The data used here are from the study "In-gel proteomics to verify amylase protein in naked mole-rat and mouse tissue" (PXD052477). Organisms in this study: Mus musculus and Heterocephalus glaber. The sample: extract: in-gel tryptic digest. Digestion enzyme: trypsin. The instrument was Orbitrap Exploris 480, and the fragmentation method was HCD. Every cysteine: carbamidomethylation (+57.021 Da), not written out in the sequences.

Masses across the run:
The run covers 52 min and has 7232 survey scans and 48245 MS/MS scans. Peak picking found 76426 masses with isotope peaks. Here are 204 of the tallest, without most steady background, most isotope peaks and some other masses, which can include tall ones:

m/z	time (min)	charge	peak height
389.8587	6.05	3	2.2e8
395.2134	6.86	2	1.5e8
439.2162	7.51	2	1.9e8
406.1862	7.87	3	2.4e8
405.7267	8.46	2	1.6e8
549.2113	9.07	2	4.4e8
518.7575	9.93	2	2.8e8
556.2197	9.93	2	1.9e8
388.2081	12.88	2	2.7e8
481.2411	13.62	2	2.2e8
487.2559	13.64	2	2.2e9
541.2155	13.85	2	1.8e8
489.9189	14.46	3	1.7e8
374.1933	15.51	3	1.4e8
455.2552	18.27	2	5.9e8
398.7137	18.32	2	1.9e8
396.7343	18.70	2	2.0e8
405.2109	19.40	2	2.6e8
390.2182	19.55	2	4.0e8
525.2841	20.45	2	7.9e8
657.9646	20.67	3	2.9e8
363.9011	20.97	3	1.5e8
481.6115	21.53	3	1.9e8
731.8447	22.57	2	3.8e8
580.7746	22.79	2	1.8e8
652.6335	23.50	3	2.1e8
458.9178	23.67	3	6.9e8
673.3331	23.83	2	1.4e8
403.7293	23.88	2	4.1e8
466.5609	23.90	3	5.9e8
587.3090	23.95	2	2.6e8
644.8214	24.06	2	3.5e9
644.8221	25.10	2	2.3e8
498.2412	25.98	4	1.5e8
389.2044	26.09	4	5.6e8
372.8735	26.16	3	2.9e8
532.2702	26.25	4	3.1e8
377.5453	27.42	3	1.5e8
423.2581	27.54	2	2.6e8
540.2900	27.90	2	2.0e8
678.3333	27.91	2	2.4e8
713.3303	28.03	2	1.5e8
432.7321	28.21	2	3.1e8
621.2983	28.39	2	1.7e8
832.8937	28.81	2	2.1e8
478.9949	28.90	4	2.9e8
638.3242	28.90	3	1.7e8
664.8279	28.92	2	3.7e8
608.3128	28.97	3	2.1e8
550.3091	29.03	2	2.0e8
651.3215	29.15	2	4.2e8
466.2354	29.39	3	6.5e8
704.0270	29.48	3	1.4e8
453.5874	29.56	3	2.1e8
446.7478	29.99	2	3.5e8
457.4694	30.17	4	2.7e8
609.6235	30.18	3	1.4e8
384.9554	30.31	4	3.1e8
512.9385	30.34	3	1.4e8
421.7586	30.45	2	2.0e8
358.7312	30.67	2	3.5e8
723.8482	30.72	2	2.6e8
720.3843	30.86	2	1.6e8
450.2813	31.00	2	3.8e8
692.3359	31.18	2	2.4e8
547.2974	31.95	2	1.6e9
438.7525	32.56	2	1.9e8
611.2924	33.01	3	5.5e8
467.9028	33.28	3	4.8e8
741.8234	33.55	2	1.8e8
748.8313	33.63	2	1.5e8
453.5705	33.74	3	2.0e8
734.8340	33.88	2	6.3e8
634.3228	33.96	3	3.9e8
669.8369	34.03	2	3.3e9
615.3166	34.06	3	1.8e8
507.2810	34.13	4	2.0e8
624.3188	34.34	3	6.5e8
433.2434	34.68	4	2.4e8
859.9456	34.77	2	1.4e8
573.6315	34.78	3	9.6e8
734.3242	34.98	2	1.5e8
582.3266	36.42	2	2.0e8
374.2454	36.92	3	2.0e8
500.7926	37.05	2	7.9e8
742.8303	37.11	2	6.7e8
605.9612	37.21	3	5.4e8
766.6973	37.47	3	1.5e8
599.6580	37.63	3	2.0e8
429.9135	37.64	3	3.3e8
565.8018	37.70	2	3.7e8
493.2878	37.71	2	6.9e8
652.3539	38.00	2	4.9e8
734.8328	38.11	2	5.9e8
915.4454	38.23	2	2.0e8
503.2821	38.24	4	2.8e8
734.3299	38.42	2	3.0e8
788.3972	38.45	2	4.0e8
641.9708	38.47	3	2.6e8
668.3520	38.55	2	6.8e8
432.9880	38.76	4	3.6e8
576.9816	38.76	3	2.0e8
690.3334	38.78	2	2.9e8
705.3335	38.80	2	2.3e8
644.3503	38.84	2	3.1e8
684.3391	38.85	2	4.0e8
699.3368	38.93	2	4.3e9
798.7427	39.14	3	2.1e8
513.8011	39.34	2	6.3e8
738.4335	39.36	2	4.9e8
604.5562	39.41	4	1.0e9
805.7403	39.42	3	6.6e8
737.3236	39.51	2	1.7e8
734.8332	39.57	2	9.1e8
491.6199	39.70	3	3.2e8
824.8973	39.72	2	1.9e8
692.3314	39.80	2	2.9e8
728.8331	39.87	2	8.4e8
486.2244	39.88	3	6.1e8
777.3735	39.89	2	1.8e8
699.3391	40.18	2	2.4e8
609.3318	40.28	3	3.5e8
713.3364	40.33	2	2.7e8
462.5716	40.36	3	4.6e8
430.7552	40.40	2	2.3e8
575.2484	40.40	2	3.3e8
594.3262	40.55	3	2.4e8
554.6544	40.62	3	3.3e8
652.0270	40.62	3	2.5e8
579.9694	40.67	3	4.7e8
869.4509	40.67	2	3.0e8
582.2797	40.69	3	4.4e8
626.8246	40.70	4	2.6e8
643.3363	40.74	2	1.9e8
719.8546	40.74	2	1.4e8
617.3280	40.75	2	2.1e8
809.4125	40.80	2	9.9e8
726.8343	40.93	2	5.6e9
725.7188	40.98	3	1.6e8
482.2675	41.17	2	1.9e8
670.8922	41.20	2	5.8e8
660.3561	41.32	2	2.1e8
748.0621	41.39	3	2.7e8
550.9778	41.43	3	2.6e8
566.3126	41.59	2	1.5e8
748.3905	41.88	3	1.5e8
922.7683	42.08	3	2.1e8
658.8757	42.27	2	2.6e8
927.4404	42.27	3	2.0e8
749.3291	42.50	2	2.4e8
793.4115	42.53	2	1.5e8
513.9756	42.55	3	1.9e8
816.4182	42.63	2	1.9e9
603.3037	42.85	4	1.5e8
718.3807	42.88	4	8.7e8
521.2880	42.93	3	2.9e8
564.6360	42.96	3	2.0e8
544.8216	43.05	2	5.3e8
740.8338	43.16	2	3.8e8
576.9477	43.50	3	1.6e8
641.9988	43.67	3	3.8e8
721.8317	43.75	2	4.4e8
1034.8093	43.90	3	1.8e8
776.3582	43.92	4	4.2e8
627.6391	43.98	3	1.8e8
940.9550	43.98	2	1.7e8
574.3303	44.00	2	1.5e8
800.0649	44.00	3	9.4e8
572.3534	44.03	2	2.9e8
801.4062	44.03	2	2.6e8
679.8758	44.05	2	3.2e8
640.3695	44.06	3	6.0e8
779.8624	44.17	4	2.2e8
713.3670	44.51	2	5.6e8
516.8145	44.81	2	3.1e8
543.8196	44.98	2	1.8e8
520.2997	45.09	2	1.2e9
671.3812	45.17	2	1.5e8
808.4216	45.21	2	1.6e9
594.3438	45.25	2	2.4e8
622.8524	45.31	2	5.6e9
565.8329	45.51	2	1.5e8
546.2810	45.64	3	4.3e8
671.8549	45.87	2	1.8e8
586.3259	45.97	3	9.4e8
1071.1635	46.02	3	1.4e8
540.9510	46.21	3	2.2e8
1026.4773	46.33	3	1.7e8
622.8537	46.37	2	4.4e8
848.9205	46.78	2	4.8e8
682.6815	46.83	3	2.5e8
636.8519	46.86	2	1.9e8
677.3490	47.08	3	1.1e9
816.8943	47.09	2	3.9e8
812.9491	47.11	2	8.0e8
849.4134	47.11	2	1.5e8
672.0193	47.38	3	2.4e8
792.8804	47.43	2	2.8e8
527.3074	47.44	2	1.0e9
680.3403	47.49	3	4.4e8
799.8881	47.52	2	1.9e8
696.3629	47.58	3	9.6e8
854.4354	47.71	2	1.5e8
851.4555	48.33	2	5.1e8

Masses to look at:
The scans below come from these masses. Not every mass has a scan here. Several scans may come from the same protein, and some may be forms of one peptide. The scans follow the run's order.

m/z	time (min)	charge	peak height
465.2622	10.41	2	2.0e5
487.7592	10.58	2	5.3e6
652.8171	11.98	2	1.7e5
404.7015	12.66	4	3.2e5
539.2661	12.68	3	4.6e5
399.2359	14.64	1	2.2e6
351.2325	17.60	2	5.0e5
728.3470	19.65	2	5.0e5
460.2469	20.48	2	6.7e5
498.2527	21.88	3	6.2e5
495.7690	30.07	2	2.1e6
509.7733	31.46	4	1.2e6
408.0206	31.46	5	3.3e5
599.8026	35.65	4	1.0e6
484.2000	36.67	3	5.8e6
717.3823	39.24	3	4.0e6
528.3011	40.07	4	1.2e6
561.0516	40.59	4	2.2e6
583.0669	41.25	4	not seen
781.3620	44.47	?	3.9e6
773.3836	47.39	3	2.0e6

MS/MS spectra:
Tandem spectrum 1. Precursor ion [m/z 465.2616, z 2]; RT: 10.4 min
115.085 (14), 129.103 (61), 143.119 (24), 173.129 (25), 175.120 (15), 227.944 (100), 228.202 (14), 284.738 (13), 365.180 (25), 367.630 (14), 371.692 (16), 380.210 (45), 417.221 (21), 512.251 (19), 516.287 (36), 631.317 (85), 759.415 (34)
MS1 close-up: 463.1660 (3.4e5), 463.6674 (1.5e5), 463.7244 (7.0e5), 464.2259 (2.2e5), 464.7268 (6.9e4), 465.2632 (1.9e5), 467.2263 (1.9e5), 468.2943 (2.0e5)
Sequence: GLKDVNQR
Estimated confidence: very high
Marked peaks:
* 143.119 = a2
* 175.120 = y1
* 371.692 = y6-17^2
* 380.210 = y6^2
* 417.221 = y3
* 516.287 = y4
* 631.317 = y5
* 759.415 = y6

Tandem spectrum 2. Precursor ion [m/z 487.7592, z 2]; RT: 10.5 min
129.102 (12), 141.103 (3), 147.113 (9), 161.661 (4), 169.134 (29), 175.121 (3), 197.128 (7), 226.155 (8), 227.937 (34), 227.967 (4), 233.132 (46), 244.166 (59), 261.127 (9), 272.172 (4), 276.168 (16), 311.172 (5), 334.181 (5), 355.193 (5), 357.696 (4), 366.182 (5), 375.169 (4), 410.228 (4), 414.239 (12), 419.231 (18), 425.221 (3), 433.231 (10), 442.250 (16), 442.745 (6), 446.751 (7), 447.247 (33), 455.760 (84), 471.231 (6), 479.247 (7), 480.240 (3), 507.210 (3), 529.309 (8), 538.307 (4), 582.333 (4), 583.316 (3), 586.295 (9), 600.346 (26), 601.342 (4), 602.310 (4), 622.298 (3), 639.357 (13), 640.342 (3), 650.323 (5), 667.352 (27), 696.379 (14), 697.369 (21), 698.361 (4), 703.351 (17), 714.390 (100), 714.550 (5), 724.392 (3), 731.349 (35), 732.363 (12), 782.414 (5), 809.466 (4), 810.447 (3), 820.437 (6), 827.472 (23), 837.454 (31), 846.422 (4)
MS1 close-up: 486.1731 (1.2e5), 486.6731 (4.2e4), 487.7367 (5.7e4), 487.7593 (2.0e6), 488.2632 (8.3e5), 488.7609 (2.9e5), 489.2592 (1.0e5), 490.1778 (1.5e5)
Sequence: M[Oxidation]LNAREPK
Estimated confidence: very high
Marked peaks:
* 129.102 = y1-18
* 147.113 = y1
* 197.128 = b2-64
* 226.155 = y2-18
* 233.132 = a2
* 244.166 = y2
* 261.127 = b2
* 311.172 = b3-64
* 355.193 = y3-18
* 357.696 = y6^2
* 366.182 = b6^2
* 375.169 = b3
* 414.239 = y7^2
* 455.760 = precursor-64^2
* 471.231 = internal NARE
* 479.247 = precursor-17^2
* 529.309 = y4
* 538.307 = b5-64
* 582.333 = y5-18
* 583.316 = y5-17
* 600.346 = y5
* 602.310 = b5
* 667.352 = b6-64
* 696.379 = y6-18
* 697.369 = y6-17
* 703.351 = a6
* 714.390 = y6
* 731.349 = b6
* 809.466 = y7-18
* 810.447 = y7-17
* 827.472 = y7

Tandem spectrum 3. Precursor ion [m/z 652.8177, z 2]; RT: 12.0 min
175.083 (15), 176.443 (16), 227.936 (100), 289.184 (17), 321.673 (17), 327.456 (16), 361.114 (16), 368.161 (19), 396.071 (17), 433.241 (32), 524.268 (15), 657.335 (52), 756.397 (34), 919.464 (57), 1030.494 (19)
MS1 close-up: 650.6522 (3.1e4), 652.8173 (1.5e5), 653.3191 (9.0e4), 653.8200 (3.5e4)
Sequence: EGAQYVSHGATGK
Estimated confidence: high
Marked peaks:
* 368.161 = b4-18
* 433.241 = y5
* 524.268 = y10^2
* 657.335 = y7
* 756.397 = y8
* 919.464 = y9
* 1030.494 = y10-17

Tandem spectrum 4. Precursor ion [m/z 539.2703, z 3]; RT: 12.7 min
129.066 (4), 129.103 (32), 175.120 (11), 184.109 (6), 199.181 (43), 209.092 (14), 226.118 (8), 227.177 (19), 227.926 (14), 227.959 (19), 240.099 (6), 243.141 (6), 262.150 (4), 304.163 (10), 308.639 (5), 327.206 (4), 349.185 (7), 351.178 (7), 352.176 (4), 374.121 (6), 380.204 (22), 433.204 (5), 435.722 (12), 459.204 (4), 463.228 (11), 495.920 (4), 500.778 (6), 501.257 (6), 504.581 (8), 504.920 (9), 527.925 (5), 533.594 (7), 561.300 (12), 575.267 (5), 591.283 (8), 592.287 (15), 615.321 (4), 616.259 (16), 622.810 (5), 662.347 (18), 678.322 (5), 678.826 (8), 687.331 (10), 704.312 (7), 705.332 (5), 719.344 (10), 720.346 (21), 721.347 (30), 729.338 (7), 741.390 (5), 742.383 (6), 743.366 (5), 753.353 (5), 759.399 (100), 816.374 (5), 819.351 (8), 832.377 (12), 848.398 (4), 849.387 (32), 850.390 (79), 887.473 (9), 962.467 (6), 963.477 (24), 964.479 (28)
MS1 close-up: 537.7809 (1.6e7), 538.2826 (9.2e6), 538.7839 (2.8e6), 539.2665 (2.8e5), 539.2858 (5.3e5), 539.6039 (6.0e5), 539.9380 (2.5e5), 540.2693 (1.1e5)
Sequence: NKEEDLQPTKEER
Estimated confidence: very high
Marked peaks:
* 175.120 = y1
* 226.118 = b2-17
* 243.141 = b2
* 304.163 = y2
* 374.121 = internal EED
* 380.204 = y6^2
* 433.204 = y3
* 435.722 = y7-17^2
* 500.778 = y8^2
* 501.257 = y12^3
* 533.594 = precursor-17^3
* 561.300 = y4
* 616.259 = b5
* 622.810 = y10^2
* 662.347 = y5
* 678.322 = y11-18^2
* 678.826 = y11-17^2
* 687.331 = y11^2
* 721.347 = b12^2
* 729.338 = b6
* 741.390 = y6-18
* 742.383 = y6-17
* 759.399 = y6

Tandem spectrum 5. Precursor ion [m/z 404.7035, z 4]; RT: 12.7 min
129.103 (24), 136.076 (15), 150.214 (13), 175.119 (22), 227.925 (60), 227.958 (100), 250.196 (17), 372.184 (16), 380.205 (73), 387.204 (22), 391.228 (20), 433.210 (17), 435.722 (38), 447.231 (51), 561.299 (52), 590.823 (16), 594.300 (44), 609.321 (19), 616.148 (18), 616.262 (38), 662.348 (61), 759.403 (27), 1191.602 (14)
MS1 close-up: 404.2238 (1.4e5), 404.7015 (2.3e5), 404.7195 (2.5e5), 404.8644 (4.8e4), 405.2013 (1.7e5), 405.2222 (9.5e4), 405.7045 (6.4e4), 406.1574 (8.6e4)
Same neutral mass as scan 4, in a different charge state and at about the same time. Shared peaks include scan 4's b5, y1, y3, y4, y5, y6 and y6^2.
Sequence: NKEEDLQPTKEER
Estimated confidence: very high
Marked peaks:
* 175.119 = y1
* 372.184 = b3
* 380.205 = y6^2
* 433.210 = y3
* 435.722 = y7-17^2
* 561.299 = y4
* 616.262 = b5
* 662.348 = y5
* 759.403 = y6

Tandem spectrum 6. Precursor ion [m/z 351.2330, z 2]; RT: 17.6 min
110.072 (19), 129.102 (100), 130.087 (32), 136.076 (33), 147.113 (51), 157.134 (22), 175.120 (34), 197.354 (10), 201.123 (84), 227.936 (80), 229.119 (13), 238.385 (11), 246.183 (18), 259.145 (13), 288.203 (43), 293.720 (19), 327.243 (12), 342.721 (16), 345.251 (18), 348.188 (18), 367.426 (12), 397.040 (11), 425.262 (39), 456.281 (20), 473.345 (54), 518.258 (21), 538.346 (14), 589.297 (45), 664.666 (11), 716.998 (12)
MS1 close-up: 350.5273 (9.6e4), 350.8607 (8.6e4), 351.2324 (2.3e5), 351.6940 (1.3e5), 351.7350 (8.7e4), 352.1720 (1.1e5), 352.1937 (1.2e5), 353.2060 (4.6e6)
Sequence: unassigned

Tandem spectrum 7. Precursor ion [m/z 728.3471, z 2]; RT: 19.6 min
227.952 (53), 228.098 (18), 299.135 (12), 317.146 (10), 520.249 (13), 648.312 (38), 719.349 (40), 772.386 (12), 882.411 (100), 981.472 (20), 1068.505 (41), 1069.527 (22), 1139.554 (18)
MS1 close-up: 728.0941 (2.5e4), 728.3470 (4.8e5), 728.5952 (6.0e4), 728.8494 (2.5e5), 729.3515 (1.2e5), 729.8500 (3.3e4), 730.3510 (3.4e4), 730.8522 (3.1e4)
Sequence: ASSAASVYAGAGGSGSR
Estimated confidence: high
Marked peaks:
* 228.098 = b3-18
* 299.135 = b4-18
* 317.146 = b4
* 520.249 = y6
* 648.312 = y8
* 719.349 = y9
* 882.411 = y10
* 981.472 = y11
* 1068.505 = y12
* 1139.554 = y13

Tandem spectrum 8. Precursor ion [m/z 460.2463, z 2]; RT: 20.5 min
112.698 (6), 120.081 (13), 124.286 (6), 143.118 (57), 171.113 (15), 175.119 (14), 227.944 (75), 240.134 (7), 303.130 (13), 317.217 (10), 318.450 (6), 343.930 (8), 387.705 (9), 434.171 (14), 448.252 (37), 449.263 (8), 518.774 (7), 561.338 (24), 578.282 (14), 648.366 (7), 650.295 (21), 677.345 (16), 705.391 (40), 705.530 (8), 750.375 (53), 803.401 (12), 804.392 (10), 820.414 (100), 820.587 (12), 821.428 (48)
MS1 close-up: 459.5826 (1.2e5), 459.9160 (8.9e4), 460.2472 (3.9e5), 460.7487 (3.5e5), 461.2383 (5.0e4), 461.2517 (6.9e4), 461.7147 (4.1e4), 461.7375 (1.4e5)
Sequence: unassigned

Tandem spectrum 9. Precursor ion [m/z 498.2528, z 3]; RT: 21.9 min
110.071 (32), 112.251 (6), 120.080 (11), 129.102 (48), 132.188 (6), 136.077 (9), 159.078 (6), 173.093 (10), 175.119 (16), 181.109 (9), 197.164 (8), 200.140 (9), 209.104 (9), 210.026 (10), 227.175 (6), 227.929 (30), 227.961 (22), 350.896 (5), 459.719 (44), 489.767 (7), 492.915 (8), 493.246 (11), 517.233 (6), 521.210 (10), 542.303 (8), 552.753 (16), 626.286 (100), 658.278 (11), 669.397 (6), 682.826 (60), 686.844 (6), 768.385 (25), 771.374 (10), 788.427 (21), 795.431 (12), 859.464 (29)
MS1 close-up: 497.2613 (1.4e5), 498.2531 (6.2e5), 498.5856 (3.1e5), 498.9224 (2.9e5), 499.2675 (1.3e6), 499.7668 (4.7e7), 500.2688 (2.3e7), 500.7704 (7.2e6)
Sequence: KLFADAEEEQ[Deamidated]RR
Estimated confidence: high
Marked peaks:
* 120.080 = F immonium
* 175.119 = y1
* 459.719 = y7^2
* 517.233 = y8^2
* 552.753 = y9^2
* 626.286 = y10^2
* 682.826 = y11^2

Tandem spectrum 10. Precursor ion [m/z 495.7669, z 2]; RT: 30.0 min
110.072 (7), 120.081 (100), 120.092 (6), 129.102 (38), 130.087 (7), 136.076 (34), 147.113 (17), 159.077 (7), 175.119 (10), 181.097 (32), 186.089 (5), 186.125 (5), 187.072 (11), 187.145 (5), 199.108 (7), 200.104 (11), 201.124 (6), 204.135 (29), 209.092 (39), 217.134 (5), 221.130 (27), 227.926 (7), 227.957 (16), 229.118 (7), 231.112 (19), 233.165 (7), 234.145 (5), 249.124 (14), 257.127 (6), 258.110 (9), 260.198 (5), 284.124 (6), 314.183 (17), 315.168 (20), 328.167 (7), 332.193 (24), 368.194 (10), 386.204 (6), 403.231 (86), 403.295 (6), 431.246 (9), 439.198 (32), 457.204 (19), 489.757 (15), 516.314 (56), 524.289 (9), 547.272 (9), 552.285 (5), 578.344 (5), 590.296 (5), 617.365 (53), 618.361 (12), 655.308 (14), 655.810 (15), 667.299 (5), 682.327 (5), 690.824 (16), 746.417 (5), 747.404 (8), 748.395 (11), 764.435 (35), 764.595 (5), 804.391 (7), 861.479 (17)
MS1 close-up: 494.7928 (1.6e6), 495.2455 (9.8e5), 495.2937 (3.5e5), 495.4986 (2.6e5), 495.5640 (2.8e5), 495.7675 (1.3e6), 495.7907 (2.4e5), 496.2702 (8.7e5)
Sequence: EPFTIAQGK
Estimated confidence: very high
Marked peaks:
* 120.081 = F immonium
* 129.102 = y1-18
* 130.087 = y1-17
* 147.113 = y1
* 186.089 = internal QG
* 186.125 = y2-18
* 199.108 = a2
* 200.104 = internal AQ
* 204.135 = y2
* 209.092 = b2-18
* 221.130 = internal FT-28
* 231.112 = internal FT-18
* 249.124 = internal FT
* 257.127 = internal AQG
* 314.183 = y3-18
* 315.168 = y3-17
* 332.193 = y3
* 386.204 = y4-17
* 403.231 = y4
* 431.246 = y8^2
* 457.204 = b4-18
* 516.314 = y5
* 617.365 = y6
* 746.417 = y7-18
* 747.404 = y7-17
* 764.435 = y7
* 861.479 = y8

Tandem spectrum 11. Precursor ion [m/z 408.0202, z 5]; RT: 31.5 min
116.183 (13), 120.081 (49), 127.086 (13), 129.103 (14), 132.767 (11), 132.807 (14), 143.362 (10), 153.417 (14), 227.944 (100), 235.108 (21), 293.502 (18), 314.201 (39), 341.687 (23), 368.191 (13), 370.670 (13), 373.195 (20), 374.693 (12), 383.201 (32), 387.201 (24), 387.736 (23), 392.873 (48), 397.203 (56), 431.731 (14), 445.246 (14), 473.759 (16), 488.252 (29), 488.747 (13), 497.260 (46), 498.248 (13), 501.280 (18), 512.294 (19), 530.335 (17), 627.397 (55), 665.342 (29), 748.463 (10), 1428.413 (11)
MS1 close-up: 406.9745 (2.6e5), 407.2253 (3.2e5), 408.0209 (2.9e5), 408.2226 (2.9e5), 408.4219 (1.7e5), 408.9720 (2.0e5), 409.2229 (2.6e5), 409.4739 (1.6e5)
Sequence: IEREHQISPGDFPNLKR
Estimated confidence: very high
Marked peaks:
* 120.081 = F immonium
* 314.201 = y5^2
* 383.201 = b10^3
* 387.736 = y6^2
* 397.203 = b6^2
* 445.246 = y7^2
* 473.759 = y8^2
* 488.252 = b8-18^2
* 488.747 = b8-17^2
* 497.260 = b8^2
* 530.335 = y4
* 627.397 = y5
* 665.342 = b5

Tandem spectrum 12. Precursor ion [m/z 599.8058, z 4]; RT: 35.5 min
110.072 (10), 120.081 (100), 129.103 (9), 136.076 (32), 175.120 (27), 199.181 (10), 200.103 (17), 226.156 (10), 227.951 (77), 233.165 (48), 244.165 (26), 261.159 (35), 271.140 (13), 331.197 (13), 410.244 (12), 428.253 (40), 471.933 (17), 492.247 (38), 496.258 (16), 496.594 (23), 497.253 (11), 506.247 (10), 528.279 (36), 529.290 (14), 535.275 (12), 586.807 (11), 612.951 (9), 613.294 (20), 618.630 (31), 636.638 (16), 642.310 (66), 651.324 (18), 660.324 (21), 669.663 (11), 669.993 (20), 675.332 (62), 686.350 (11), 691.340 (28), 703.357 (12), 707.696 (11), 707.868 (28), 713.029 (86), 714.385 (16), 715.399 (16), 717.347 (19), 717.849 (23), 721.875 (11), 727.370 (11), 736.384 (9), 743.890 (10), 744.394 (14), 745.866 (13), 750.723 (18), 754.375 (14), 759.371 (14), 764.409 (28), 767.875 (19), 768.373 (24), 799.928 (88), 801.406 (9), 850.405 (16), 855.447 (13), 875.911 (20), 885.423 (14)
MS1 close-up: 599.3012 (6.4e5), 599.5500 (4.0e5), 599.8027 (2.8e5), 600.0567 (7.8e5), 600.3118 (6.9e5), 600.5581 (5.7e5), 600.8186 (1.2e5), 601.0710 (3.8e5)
Sequence: none found

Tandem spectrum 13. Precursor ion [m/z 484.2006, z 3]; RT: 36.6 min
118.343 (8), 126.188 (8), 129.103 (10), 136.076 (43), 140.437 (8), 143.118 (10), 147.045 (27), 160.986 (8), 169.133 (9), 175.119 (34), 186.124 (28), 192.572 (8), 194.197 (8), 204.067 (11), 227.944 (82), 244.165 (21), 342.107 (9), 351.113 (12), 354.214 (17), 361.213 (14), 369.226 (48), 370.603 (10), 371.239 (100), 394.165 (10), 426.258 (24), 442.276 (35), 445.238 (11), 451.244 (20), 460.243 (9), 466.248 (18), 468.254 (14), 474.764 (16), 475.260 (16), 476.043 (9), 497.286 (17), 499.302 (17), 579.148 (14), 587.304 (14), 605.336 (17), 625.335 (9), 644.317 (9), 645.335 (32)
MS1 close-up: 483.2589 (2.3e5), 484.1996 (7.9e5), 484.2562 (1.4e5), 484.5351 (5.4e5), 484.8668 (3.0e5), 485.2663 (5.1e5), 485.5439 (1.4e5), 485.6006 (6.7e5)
Sequence: unknown

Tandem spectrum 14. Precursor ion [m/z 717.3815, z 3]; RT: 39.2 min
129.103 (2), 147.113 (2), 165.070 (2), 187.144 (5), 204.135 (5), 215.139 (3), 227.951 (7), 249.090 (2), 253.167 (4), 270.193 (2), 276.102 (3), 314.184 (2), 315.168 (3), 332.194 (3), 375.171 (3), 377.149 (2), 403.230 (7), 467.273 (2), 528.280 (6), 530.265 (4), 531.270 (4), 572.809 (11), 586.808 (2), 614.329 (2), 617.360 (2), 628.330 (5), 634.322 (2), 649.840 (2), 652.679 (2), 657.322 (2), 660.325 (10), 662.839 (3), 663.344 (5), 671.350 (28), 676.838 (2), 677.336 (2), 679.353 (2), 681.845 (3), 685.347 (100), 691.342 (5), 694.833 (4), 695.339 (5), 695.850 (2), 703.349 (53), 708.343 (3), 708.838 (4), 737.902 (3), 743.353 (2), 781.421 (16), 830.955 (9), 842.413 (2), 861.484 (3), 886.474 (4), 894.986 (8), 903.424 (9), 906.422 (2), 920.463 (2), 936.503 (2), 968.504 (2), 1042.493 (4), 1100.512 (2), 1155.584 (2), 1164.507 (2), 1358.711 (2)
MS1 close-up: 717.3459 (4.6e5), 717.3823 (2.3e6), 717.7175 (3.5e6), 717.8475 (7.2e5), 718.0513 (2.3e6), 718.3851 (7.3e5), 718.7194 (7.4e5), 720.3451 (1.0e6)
Relative to scan 10, this peptide measures about 1159.60 Da heavier. Shared peaks include scan 10's y1, y2, y3, y4, y6 and y8.
Sequence: LTM[Oxidation]QVSSLQREPFTIAQGK
Estimated confidence: very high
Marked peaks:
* 129.103 = y1-18
* 147.113 = y1
* 187.144 = a2
* 204.135 = y2
* 215.139 = b2
* 249.090 = internal TM[Oxidation]
* 276.102 = internal M[Oxidation]Q
* 314.184 = y3-18
* 315.168 = y3-17
* 332.194 = y3
* 375.171 = internal M[Oxidation]QV
* 377.149 = internal TM[Oxidation]Q
* 403.230 = y4
* 617.360 = y6
* 685.347 = b12-17^2
* 737.902 = y13^2
* 781.421 = y14^2
* 830.955 = y15^2
* 861.484 = y8
* 886.474 = y16-17^2
* 894.986 = y16^2
* 936.503 = y17-64^2
* 968.504 = y17^2

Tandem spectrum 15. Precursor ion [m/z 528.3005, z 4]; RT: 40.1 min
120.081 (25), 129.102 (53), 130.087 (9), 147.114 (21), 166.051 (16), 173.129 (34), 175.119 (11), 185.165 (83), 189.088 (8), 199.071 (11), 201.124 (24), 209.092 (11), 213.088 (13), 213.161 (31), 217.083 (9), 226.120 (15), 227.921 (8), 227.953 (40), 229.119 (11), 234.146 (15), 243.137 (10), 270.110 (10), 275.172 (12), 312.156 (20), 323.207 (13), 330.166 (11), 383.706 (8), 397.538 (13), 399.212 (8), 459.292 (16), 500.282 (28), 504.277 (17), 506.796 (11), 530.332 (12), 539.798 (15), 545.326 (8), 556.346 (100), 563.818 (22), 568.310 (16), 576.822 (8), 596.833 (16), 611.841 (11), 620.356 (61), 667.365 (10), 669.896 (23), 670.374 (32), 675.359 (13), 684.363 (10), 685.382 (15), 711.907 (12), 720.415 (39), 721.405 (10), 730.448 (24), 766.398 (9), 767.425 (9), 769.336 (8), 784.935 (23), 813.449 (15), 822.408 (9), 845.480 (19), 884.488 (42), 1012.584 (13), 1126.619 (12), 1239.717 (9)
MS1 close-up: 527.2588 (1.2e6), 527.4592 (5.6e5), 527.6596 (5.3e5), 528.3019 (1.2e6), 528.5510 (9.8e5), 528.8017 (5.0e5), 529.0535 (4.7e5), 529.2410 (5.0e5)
Sequence: LVESLETVLNKAQEPPKSK
Estimated confidence: very high
Marked peaks:
* 129.102 = y1-18
* 130.087 = y1-17
* 147.114 = y1
* 173.129 = internal SL-28
* 185.165 = a2
* 189.088 = internal ES-28
* 199.071 = internal ES-18
* 201.124 = internal SL
* 213.161 = b2
* 217.083 = internal ES
* 229.119 = internal VE
* 234.146 = y2
* 243.137 = internal LE
* 312.156 = internal ESL-18
* 323.207 = internal PPK
* 330.166 = internal ESL
* 459.292 = y4
* 506.796 = y9^2
* 556.346 = y5
* 563.818 = y10^2
* 611.841 = y11-17^2
* 620.356 = y11^2
* 669.896 = y12^2
* 685.382 = y6
* 711.907 = y13-17^2
* 720.415 = y13^2
* 784.935 = y14^2
* 813.449 = y7
* 884.488 = y8
* 1012.584 = y9
* 1126.619 = y10
* 1239.717 = y11

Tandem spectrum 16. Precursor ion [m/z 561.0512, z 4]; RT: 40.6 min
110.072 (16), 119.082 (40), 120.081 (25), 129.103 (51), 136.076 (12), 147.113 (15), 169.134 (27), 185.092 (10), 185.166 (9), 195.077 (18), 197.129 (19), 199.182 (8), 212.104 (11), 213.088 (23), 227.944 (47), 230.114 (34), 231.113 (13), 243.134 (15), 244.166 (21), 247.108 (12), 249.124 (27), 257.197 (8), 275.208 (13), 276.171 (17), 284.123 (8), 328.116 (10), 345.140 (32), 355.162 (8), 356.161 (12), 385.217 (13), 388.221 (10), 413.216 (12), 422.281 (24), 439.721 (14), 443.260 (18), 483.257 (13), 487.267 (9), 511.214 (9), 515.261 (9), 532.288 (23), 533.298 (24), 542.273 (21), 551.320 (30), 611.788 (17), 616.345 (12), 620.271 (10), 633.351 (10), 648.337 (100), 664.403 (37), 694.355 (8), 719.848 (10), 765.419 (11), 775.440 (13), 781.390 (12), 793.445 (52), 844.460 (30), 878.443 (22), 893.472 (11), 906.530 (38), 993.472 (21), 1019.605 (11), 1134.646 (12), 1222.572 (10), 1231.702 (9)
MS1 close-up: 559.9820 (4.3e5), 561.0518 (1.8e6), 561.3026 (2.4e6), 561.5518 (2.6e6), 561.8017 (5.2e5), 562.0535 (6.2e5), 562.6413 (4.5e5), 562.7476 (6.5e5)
Sequence: TQDPAKAPNSPDILEIEFKK
Estimated confidence: very high
Marked peaks:
* 120.081 = F immonium
* 129.103 = y1-18
* 147.113 = y1
* 185.092 = internal SP
* 212.104 = b2-18
* 213.088 = b2-17
* 230.114 = b2
* 243.134 = internal LE
* 257.197 = y2-18
* 275.208 = y2
* 276.171 = internal FK
* 284.123 = internal DPA
* 328.116 = b3-17
* 345.140 = b3
* 388.221 = y6-18^2
* 422.281 = y3
* 511.214 = internal PNSPD
* 551.320 = y4
* 611.788 = b12^2
* 616.345 = y10^2
* 664.403 = y5
* 694.355 = b7-18
* 765.419 = y13^2
* 775.440 = y6-18
* 793.445 = y6
* 906.530 = y7
* 993.472 = b10-17
* 1019.605 = y8
* 1134.646 = y9
* 1222.572 = b12
* 1231.702 = y10

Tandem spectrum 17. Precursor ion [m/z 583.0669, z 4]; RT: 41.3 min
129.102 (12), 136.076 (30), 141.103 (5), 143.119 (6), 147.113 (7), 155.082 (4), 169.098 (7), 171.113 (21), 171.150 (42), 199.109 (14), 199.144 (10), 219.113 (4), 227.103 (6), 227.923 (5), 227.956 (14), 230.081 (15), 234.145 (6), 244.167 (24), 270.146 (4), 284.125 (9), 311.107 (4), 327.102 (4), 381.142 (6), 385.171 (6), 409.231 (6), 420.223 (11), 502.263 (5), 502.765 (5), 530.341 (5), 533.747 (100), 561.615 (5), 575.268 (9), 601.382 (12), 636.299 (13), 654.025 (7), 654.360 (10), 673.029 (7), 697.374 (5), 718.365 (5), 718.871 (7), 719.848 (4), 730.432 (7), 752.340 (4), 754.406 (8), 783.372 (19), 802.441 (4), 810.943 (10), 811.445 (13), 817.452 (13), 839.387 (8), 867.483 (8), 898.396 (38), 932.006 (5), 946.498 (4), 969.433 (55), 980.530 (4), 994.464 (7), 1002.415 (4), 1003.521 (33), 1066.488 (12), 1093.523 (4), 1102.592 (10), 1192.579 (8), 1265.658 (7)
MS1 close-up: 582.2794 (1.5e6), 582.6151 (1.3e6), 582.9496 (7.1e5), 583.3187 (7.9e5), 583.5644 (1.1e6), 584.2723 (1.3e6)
Sequence: VVNGPEILNKYVGESEANIRK
Estimated confidence: very high
Marked peaks:
* 129.102 = y1-18
* 136.076 = Y immonium
* 147.113 = y1
* 171.150 = a2
* 199.144 = b2
* 284.125 = internal GPE
* 409.231 = y7^2
* 502.263 = y9^2
* 502.765 = y9^2 M+1
* 530.341 = y4
* 601.382 = y5
* 654.025 = y17^3
* 654.360 = y17^3 M+1
* 673.029 = y18^3
* 697.374 = y12^2
* 730.432 = y6
* 754.406 = y13^2
* 810.943 = y14^2
* 811.445 = y14^2 M+1
* 817.452 = y7
* 867.483 = y15^2
* 932.006 = y16^2
* 946.498 = y8
* 980.530 = y17^2
* 1003.521 = y9
* 1102.592 = y10
* 1265.658 = y11

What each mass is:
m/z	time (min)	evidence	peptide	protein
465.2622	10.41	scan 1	GLKDVNQR	Ccdc85c
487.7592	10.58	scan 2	M[Oxidation]LNAREPK	Nsf
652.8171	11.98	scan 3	EGAQYVSHGATGK	Argininosuccinate synthase (G5AMV5)
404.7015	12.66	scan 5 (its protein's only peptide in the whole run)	NKEEDLQPTKEER	Erlec1 (rests on one peptide)
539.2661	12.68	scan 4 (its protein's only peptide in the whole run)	NKEEDLQPTKEER	Erlec1 (rests on one peptide)
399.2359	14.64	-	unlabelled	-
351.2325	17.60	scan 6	unlabelled	-
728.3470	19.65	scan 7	ASSAASVYAGAGGSGSR	KRT18 (or a close relative)
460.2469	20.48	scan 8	unlabelled	-
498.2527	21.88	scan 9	KLFADAEEEQ[Deamidated]RR	Nsf
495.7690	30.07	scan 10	EPFTIAQGK	Dek
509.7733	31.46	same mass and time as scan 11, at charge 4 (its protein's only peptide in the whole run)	IEREHQISPGDFPNLKR	Ehd3 (rests on one peptide)
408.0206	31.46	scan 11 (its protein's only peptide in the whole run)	IEREHQISPGDFPNLKR	Ehd3 (rests on one peptide)
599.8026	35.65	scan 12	unlabelled	-
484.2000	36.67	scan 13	unlabelled	-
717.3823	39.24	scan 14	LTM[Oxidation]QVSSLQREPFTIAQGK	Dek
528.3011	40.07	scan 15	LVESLETVLNKAQEPPKSK	Ap2a1
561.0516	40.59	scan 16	TQDPAKAPNSPDILEIEFKK	Argininosuccinate synthase (G5AMV5)
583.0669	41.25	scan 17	VVNGPEILNKYVGESEANIRK	Nsf
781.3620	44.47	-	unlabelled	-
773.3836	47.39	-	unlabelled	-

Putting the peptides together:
- Scans 2, 9 and 17: 3 peptides of Vesicle-fusing ATPase (Nsf, P46460, Mus musculus). These scans cover residues 276-315 of its 744 residues.
- Scans 3 and 16: 2 peptides of Argininosuccinate synthase (GW7_16540, G5AMV5, Heterocephalus glaber). These scans cover residues 159-171 and 260-279 of its 490 residues.
- Scans 10 and 14: 2 peptides of Protein DEK (Dek, E3VX56, Heterocephalus glaber). These scans cover residues 65-83 of its 375 residues.